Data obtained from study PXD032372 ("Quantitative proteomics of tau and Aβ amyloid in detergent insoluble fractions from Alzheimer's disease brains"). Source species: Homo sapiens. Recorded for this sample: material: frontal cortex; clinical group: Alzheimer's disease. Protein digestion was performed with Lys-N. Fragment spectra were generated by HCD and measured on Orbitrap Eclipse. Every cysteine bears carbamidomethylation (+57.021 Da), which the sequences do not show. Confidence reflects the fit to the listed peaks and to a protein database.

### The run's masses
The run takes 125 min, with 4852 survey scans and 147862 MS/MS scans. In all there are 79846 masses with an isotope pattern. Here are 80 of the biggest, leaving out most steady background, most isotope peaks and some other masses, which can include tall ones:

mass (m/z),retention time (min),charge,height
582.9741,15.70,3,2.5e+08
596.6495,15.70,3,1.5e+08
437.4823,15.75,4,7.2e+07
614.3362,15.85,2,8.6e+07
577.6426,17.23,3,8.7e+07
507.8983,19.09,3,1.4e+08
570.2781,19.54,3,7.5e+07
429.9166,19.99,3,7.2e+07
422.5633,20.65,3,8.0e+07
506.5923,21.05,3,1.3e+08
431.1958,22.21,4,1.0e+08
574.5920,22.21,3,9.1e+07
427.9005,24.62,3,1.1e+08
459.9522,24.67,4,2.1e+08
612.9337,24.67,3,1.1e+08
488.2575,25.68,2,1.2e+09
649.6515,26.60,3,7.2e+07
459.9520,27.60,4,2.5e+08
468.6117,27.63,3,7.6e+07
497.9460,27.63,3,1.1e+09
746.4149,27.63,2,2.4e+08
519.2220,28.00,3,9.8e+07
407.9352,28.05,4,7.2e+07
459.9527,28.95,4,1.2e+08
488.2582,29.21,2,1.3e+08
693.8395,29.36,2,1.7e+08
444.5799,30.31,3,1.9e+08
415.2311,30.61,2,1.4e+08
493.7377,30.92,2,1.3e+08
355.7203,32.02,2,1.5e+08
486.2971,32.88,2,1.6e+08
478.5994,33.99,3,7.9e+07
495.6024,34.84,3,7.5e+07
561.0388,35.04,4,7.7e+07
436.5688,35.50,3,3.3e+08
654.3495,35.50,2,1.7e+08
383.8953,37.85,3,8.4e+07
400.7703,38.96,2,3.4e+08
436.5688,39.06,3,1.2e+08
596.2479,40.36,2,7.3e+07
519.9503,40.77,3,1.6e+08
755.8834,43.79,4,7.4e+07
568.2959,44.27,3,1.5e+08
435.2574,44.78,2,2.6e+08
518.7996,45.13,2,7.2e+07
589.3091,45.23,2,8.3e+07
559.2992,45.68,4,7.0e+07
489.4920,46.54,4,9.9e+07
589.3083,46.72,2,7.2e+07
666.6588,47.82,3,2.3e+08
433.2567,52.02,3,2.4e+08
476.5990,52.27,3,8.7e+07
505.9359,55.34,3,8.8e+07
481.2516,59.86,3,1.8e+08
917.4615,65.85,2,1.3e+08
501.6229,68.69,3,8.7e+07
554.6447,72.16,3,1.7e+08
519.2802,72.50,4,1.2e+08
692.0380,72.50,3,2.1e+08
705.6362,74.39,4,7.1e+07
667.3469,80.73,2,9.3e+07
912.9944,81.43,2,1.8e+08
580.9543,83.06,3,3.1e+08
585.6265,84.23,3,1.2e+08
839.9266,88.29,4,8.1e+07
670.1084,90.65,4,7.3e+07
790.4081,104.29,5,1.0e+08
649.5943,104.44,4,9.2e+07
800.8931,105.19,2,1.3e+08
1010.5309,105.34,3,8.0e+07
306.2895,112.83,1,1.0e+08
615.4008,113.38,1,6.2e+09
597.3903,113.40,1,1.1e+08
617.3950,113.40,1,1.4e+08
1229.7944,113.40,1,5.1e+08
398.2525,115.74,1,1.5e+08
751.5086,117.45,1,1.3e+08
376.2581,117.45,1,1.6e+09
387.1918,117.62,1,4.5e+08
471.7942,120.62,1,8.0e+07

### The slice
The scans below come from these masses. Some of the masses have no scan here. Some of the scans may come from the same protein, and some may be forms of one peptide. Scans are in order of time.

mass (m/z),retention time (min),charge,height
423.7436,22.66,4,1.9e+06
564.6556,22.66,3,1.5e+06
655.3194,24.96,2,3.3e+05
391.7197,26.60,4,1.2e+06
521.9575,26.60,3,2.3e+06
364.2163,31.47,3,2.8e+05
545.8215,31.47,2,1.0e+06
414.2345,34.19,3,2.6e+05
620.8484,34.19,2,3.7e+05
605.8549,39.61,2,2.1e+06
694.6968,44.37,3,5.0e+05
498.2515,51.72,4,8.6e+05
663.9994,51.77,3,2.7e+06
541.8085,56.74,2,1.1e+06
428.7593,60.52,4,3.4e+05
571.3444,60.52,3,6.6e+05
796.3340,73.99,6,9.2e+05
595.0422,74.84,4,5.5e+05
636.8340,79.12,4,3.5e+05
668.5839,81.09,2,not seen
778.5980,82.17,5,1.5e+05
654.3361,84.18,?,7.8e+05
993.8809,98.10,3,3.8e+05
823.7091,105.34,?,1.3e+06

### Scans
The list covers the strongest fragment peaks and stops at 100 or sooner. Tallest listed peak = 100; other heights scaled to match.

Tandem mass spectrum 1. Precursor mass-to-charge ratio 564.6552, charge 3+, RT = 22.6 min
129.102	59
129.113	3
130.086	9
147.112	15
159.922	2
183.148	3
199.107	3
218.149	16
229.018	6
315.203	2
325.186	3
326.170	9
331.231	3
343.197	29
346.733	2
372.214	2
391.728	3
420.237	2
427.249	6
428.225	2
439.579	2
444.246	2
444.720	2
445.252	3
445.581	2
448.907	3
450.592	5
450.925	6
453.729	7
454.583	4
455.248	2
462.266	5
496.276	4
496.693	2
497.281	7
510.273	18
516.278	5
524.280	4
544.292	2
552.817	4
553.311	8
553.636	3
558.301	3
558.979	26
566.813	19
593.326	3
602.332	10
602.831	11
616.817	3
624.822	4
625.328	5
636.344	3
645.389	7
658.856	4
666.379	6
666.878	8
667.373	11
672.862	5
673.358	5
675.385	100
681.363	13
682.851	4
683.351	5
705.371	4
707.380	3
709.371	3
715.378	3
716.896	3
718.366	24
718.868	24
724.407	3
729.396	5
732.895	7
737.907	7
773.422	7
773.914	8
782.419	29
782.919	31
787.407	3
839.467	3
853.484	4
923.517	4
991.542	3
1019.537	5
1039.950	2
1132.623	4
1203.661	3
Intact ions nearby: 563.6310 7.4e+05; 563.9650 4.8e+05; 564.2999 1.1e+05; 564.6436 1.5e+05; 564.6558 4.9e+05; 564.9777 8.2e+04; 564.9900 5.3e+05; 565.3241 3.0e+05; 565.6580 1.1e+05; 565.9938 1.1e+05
Matches:
  KVDPRKDAHSNLLAK	99%
From: Protein NipSnap homolog 2 (NIPSNAP2, O75323)
Fragment assignments: {"129.102": "y1-H2O", "129.113": "R immonium", "130.086": "y1-NH3", "147.112": "y1", "218.149": "y2", "315.203": "a3", "325.186": "b3-H2O", "326.170": "b3-NH3", "331.231": "y3", "343.197": "b3", "391.728": "y7++", "420.237": "b7++", "427.249": "y8++", "450.592": "y12+++", "450.925": "y12+++ isotope", "497.281": "internal DPRK", "524.280": "b9++", "558.979": "prec-NH3+++", "624.822": "b11++", "625.328": "b11++ isotope", "645.389": "y6", "666.379": "y12-H2O++", "666.878": "y12-NH3++", "672.862": "b12-NH3++", "673.358": "b12-NH3++ isotope", "675.385": "y12++", "681.363": "b12++", "705.371": "internal PRKDAH", "729.396": "b13-NH3++", "732.895": "y13++", "737.907": "b13++", "773.422": "b14++", "773.914": "y14-NH3++", "782.419": "y14++", "782.919": "y14++ isotope", "839.467": "b7", "853.484": "y8"}

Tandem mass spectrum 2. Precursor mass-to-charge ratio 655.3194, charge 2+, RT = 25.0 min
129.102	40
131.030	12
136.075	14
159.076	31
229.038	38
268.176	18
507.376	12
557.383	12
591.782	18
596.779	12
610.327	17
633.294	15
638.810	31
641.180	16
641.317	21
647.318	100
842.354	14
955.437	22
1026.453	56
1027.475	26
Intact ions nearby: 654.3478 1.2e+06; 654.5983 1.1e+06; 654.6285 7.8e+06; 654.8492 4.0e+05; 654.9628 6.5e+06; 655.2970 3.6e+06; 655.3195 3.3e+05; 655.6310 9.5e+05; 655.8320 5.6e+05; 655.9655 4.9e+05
Matches: unassigned

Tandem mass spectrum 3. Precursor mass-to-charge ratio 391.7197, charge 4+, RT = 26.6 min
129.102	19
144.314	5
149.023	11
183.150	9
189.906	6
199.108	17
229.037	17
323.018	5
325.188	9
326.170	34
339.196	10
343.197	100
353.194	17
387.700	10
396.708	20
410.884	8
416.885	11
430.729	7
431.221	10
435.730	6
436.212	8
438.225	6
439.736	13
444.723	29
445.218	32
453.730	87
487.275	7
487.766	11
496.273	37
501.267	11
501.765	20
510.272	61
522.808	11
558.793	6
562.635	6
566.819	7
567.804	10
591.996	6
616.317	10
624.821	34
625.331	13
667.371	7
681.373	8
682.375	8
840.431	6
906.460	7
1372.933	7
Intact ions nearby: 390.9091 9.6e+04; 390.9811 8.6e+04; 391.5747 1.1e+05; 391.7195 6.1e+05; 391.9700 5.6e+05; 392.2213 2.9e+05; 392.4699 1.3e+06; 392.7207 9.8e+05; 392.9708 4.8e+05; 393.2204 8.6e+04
Relative to scan 1, this peptide measures about 128.09 Da lighter. The peaks in common include scan 1's b3, b11++ and b12++.
Matches:
  KVDPRKDAHSNLLA	90%
From: Protein NipSnap homolog 2 (NIPSNAP2, O75323)
Fragment assignments: {"325.188": "b3-H2O", "326.170": "b3-NH3", "343.197": "b3", "416.885": "b11+++", "558.793": "b10-H2O++", "567.804": "b10++", "616.317": "b11-NH3++", "624.821": "b11++", "681.373": "b12++", "840.431": "y8"}

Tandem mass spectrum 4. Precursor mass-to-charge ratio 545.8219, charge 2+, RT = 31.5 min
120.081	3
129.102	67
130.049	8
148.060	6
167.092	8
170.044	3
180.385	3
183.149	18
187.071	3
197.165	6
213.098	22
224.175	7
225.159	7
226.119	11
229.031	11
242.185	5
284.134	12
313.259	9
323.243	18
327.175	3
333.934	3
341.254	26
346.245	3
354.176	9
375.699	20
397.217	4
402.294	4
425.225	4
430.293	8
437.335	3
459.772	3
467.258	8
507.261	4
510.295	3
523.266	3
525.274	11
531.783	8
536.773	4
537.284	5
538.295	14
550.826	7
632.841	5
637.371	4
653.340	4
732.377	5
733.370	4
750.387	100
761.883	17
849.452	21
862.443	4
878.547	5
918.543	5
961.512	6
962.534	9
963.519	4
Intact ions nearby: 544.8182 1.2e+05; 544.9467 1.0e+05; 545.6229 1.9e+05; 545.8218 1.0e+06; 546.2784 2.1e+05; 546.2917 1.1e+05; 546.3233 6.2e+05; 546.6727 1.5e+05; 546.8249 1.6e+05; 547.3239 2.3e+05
Matches:
  KLVPAIQNAH	90%
From: Tumor protein p63-regulated gene 1 protein (TPRG1, Q6ZUI0)
Fragment assignments: {"224.175": "b2-H2O", "225.159": "b2-NH3", "242.185": "b2", "313.259": "a3", "323.243": "b3-H2O", "327.175": "y6++", "341.254": "b3", "375.699": "y7++", "425.225": "y8++", "459.772": "b9-NH3++", "653.340": "y6", "733.370": "y7-NH3", "750.387": "y7", "849.452": "y8", "918.543": "b9-NH3", "962.534": "y9"}

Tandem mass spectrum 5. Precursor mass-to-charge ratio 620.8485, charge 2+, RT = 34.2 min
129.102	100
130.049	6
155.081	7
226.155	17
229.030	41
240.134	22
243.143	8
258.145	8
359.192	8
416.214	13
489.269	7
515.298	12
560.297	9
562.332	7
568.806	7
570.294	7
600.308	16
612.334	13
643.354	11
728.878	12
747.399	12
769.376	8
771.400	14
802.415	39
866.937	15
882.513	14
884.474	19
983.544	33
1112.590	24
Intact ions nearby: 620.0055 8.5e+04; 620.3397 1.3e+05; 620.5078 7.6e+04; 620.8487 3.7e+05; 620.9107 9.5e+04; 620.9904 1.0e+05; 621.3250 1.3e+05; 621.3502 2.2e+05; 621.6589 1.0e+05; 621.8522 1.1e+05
Matches:
  KEVLQNLGPKD	99%
From: Isoform LCRMP-4 of Dihydropyrimidinase-related protein 3 (DPYSL3, Q14195-2)
Fragment assignments: {"240.134": "b2-H2O", "258.145": "b2", "359.192": "y3", "416.214": "y4", "612.334": "prec-NH3++", "771.400": "y7", "882.513": "b8", "884.474": "y8", "983.544": "y9", "1112.590": "y10"}

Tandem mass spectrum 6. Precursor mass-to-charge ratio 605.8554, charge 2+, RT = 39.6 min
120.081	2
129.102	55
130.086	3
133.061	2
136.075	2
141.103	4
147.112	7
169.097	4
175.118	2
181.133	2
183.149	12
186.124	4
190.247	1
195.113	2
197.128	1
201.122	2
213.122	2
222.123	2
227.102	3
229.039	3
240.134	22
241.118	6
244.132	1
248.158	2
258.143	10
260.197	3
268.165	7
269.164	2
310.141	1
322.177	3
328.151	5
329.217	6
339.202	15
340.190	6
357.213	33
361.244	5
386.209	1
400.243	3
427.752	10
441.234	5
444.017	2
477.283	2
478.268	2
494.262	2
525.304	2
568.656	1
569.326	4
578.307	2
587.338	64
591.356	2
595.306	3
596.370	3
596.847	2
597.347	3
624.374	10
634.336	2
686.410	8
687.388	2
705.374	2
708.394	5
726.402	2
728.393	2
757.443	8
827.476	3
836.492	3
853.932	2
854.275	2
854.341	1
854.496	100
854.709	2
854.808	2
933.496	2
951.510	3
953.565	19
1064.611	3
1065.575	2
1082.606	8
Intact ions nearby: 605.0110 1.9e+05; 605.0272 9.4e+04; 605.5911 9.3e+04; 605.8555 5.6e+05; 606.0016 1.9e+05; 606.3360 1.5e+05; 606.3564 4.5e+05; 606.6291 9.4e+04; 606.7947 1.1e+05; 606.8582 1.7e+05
Matches:
  KEVPAVPETLK	99%
From: Large ribosomal subunit protein uL30 (RPL7, P18124)
Fragment assignments: {"129.102": "y1-H2O", "130.086": "y1-NH3", "141.103": "internal PA-CO", "147.112": "y1", "169.097": "internal PA", "197.128": "internal VP", "227.102": "internal PE", "240.134": "b2-H2O", "241.118": "b2-NH3", "258.143": "b2", "260.197": "y2", "268.165": "internal VPA", "310.141": "internal PET-H2O", "328.151": "internal PET", "329.217": "a3", "339.202": "b3-H2O", "340.190": "b3-NH3", "357.213": "b3", "361.244": "y3", "427.752": "y8++", "441.234": "internal PETL", "477.283": "y9++", "494.262": "internal PAVPE", "525.304": "b5", "569.326": "y5-H2O", "587.338": "y5", "595.306": "internal PAVPET", "596.847": "prec-H2O++", "597.347": "prec-NH3++", "624.374": "b6", "686.410": "y6", "757.443": "y7", "836.492": "y8-H2O", "854.496": "y8", "933.496": "b9-H2O", "951.510": "b9", "953.565": "y9", "1065.575": "y10-NH3", "1082.606": "y10"}

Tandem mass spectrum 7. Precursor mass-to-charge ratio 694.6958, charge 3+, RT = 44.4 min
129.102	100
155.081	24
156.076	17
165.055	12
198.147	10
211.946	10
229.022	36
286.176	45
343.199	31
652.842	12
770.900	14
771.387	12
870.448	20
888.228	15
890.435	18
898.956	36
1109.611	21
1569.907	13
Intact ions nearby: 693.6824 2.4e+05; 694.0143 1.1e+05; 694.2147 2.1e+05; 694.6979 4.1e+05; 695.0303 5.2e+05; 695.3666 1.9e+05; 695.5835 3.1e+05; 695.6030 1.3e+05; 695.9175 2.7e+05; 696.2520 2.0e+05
Matches:
  KVAVTEGCQPSRVQAQGPGL	60%
From: Filamin-B (FLNB, O75369), if the peptide is right
Fragment assignments: {"155.081": "internal GP", "286.176": "y3", "343.199": "y4", "770.900": "b14++", "870.448": "b16++", "890.435": "b17-NH3++", "898.956": "b17++", "1109.611": "y11"}

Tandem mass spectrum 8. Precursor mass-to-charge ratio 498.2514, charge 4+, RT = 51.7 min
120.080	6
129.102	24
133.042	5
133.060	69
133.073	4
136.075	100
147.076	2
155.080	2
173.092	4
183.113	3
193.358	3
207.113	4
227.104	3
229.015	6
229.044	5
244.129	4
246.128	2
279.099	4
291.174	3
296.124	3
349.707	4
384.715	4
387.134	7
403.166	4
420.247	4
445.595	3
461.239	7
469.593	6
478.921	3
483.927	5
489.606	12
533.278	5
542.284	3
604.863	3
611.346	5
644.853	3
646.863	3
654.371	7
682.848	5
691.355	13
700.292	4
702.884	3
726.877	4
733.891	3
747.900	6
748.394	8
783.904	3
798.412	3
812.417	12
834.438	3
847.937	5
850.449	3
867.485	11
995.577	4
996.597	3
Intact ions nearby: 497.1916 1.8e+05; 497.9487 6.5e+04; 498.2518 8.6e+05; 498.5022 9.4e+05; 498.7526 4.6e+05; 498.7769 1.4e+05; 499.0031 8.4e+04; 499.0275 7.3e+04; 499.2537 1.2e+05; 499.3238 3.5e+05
Matches:
  KLQFHNVKPECLEAYN	99%
From: Protein NipSnap homolog 2 (NIPSNAP2, O75323)
Fragment assignments: {"120.080": "F immonium", "133.042": "C(cam) immonium", "133.060": "y1", "136.075": "Y immonium", "227.104": "internal PE", "279.099": "y2-NH3", "296.124": "y2", "384.715": "b6++", "387.134": "internal PEC", "403.166": "internal ECL", "461.239": "b11+++", "611.346": "b10++", "654.371": "b5", "682.848": "b11-NH3++", "691.355": "b11++", "700.292": "internal PECLEA", "747.900": "b12++", "812.417": "b13++", "847.937": "b14++", "850.449": "b7-NH3", "867.485": "b7", "995.577": "b8"}

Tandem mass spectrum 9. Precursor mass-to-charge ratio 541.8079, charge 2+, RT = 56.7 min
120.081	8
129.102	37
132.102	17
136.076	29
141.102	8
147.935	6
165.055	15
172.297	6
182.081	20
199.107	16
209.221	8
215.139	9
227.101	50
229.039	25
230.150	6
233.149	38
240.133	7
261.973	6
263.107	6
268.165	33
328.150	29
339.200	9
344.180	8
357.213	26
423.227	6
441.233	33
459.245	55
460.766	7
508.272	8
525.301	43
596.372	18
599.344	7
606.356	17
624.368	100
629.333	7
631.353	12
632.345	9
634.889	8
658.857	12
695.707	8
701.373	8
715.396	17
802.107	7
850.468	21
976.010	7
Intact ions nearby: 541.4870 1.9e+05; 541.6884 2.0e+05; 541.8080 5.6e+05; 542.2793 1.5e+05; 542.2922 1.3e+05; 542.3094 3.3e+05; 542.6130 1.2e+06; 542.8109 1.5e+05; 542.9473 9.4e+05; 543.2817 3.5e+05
Relative to scan 6, the neutral mass is about 128.10 Da lighter. Shared peaks include scan 6's b3, b5 and b6. Moved by the same mass: scan 6's y2 to 132.102 (y1 here), y3 to 233.149 (y2 here), y5 to 459.245 (y4 here).
Matches:
  KEVPAVPETL	99%
From: Large ribosomal subunit protein uL30 (RPL7, P18124)
Fragment assignments: {"132.102": "y1", "199.107": "internal PE-CO", "215.139": "y2-H2O", "227.101": "internal PE", "230.150": "a2", "233.149": "y2", "240.133": "b2-H2O", "268.165": "internal VPA", "328.150": "internal PET", "339.200": "b3-H2O", "344.180": "y3-H2O", "357.213": "b3", "441.233": "y4-H2O", "459.245": "y4", "508.272": "b5-NH3", "525.301": "b5", "596.372": "a6", "606.356": "b6-H2O", "624.368": "b6", "850.468": "b8"}

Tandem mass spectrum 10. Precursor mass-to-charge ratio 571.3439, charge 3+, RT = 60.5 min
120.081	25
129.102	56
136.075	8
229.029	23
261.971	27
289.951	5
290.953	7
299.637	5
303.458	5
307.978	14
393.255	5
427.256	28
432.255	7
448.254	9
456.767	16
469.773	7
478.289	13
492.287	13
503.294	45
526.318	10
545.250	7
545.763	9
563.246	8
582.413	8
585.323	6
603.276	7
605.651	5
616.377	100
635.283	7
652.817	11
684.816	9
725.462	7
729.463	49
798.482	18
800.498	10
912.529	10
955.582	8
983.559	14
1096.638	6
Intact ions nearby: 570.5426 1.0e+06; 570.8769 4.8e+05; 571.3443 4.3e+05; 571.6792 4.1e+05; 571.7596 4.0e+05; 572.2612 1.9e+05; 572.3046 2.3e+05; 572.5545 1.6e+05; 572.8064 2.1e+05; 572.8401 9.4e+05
Matches:
  KRIALTDNALIARSLG	90%
From: Large ribosomal subunit protein uL30 (RPL7, P18124)
Fragment assignments: {"432.255": "y4", "448.254": "b8-NH3++", "456.767": "b8++", "492.287": "b9++", "503.294": "y5", "582.413": "b5", "616.377": "y6", "729.463": "y7", "798.482": "b7", "800.498": "y8", "912.529": "b8", "983.559": "b9", "1096.638": "b10"}

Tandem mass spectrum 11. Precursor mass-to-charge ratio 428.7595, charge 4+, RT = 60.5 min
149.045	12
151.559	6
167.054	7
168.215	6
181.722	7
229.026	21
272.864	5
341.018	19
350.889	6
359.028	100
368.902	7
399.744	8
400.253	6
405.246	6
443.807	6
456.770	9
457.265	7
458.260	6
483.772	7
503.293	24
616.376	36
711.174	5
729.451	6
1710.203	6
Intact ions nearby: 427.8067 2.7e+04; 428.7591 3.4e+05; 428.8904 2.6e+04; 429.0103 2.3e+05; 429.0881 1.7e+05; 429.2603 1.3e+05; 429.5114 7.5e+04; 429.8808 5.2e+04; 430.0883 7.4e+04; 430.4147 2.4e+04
The same neutral mass as scan 10, in a different charge state and at about the same time. Shared peaks include that scan's b8++, y5, y6 and y7.
Matches:
  KRIALTDNALIARSLG	90%
From: Large ribosomal subunit protein uL30 (RPL7, P18124)
Fragment assignments: {"399.744": "b7++", "456.770": "b8++", "483.772": "b9-NH3++", "503.293": "y5", "616.376": "y6", "729.451": "y7"}

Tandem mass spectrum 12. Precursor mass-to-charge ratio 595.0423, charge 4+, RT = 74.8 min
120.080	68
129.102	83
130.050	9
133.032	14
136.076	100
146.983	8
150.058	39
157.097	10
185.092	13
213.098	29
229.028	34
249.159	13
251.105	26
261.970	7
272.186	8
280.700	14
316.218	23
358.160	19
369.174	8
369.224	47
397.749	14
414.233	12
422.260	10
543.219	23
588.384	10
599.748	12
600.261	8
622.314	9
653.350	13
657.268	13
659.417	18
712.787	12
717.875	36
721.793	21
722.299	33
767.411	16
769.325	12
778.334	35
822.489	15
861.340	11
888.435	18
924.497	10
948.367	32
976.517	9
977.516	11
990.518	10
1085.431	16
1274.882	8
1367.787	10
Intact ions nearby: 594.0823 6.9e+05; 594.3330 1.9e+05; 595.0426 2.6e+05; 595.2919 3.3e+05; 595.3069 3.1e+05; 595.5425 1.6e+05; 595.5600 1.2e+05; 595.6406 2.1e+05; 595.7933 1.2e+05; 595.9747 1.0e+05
Matches:
  KKLAFAYLEDLHSEFDEQHG	99%
From: Vesicle-trafficking protein SEC22b (SEC22B, O75396)
Fragment assignments: {"120.080": "F immonium", "129.102": "b2++", "136.076": "Y immonium", "213.098": "y2", "358.160": "internal LED", "543.219": "y9++", "588.384": "b5", "599.748": "y10++", "657.268": "y11++", "659.417": "b6", "712.787": "y12-H2O++", "721.793": "y12++", "722.299": "y12++ isotope", "769.325": "y13-H2O++", "778.334": "y13++", "822.489": "b7", "861.340": "y7", "948.367": "y8", "1085.431": "y9"}

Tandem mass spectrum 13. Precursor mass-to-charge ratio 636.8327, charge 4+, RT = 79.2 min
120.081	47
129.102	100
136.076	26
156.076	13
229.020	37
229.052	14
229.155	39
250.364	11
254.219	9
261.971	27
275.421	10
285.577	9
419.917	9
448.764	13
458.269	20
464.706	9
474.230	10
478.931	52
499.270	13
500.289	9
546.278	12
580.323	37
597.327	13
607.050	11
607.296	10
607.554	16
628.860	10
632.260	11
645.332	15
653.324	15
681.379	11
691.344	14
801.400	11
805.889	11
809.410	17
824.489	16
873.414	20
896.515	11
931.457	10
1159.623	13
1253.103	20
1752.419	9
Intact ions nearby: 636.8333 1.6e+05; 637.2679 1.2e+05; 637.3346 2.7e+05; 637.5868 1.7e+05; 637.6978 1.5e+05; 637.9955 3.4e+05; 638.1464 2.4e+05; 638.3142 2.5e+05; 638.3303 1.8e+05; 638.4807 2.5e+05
Matches:
  KSGCIVNNLAEFTVDPKDAGKAPL	60%
From: Filamin-B (FLNB, O75369), if the peptide is right
Fragment assignments: {"120.081": "F immonium", "229.155": "y2", "448.764": "y9++", "546.278": "b5", "597.327": "y12-H2O++", "645.332": "b6", "873.414": "b8", "896.515": "y9"}

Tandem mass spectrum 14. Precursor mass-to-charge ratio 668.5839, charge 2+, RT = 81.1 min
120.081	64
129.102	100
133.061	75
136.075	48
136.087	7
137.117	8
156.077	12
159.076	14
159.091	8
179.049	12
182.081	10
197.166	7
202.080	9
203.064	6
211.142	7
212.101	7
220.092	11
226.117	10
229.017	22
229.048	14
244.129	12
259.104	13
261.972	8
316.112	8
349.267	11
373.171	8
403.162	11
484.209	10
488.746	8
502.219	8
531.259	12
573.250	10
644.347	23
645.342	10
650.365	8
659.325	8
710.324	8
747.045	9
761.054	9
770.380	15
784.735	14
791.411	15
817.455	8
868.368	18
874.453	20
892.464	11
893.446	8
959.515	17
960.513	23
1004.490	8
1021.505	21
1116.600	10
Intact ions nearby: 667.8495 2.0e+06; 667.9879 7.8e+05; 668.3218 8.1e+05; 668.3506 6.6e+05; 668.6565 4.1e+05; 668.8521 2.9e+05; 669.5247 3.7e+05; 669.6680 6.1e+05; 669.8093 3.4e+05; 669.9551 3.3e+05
Matches: no reliable match

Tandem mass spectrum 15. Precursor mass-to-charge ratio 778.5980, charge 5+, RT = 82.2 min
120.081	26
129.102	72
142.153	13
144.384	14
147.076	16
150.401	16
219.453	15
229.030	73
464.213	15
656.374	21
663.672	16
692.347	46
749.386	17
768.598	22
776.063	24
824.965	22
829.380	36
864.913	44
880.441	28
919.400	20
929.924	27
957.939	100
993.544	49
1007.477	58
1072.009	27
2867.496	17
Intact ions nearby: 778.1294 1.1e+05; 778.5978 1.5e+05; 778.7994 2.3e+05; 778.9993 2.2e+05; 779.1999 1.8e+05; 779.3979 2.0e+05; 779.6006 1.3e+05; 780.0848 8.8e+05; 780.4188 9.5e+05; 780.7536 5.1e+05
Matches:
  KIFFAGDTIPKSPFVVQVGEACNPNACRASGRGLQP	60%
From: Filamin-B (FLNB, O75369), if the peptide is right
Fragment assignments: {"120.081": "F immonium", "656.374": "internal PKSPFV", "692.347": "y13++", "824.965": "b15++", "829.380": "y15++", "864.913": "y16++", "880.441": "b8", "957.939": "y18++", "993.544": "b9", "1007.477": "y19++"}

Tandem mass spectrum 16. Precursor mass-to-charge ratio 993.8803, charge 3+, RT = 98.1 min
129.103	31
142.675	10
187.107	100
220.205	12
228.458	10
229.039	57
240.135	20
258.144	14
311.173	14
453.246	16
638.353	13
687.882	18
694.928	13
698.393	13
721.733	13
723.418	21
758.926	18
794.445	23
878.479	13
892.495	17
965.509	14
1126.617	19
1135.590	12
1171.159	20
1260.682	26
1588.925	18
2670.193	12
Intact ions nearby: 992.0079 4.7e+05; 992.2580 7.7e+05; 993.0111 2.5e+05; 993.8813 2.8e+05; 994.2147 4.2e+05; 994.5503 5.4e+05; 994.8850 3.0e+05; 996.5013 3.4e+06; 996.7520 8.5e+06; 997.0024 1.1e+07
Matches:
  KVKAFLADPSAFVAAAPVAAATTAAPAAAAAPA	90%
From: Large ribosomal subunit protein uL10 (RPLP0, P05388)
Fragment assignments: {"187.107": "y2", "240.135": "y3-H2O", "258.144": "y3", "311.173": "y4-H2O", "453.246": "internal PAAAAA", "638.353": "b12++", "687.882": "b13++", "723.418": "b14++", "758.926": "b15++", "794.445": "b16++", "892.495": "b18++", "965.509": "y12-H2O", "1126.617": "b24-H2O++", "1171.159": "b25++"}

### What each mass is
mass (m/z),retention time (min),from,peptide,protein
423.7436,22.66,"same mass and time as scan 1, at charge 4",KVDPRKDAHSNLLAK,NIPSNAP2
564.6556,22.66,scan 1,KVDPRKDAHSNLLAK,NIPSNAP2
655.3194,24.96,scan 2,unknown,-
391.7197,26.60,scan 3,KVDPRKDAHSNLLA,NIPSNAP2
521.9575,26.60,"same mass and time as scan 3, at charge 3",KVDPRKDAHSNLLA,NIPSNAP2
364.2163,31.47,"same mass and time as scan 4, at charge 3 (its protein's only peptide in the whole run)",KLVPAIQNAH,TPRG1 (rests on one peptide)
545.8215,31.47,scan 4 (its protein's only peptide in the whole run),KLVPAIQNAH,TPRG1 (rests on one peptide)
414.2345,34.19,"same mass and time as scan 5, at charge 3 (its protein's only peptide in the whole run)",KEVLQNLGPKD,DPYSL3 (rests on one peptide)
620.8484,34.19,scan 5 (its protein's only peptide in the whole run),KEVLQNLGPKD,DPYSL3 (rests on one peptide)
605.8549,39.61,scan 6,KEVPAVPETLK,RPL7
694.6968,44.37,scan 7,KVAVTEGCQPSRVQAQGPGL (uncertain),"FLNB, if the peptide is right"
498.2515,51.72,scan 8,KLQFHNVKPECLEAYN,NIPSNAP2
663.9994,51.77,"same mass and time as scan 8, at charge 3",KLQFHNVKPECLEAYN,NIPSNAP2
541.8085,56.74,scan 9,KEVPAVPETL,RPL7
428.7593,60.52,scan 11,KRIALTDNALIARSLG,RPL7
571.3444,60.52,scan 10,KRIALTDNALIARSLG,RPL7
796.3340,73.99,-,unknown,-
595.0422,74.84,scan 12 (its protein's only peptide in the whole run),KKLAFAYLEDLHSEFDEQHG,SEC22B (rests on one peptide)
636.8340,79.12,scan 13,KSGCIVNNLAEFTVDPKDAGKAPL (uncertain),"FLNB, if the peptide is right"
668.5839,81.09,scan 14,unknown,-
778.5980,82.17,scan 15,KIFFAGDTIPKSPFVVQVGEACNPNACRASGRGLQP (uncertain),"FLNB, if the peptide is right"
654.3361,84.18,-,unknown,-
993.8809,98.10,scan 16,KVKAFLADPSAFVAAAPVAAATTAAPAAAAAPA,RPLP0
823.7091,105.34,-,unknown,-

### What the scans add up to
- Scans 1, 3 and 8: 3 peptides of Protein NipSnap homolog 2 (NIPSNAP2, O75323). These scans cover residues 53-67 and 75-90 of its 286 residues.
- Scans 6, 9, 10 and 11: 3 peptides of Large ribosomal subunit protein uL30 (RPL7, P18124). These scans cover residues 9-19 and 165-180 of its 248 residues.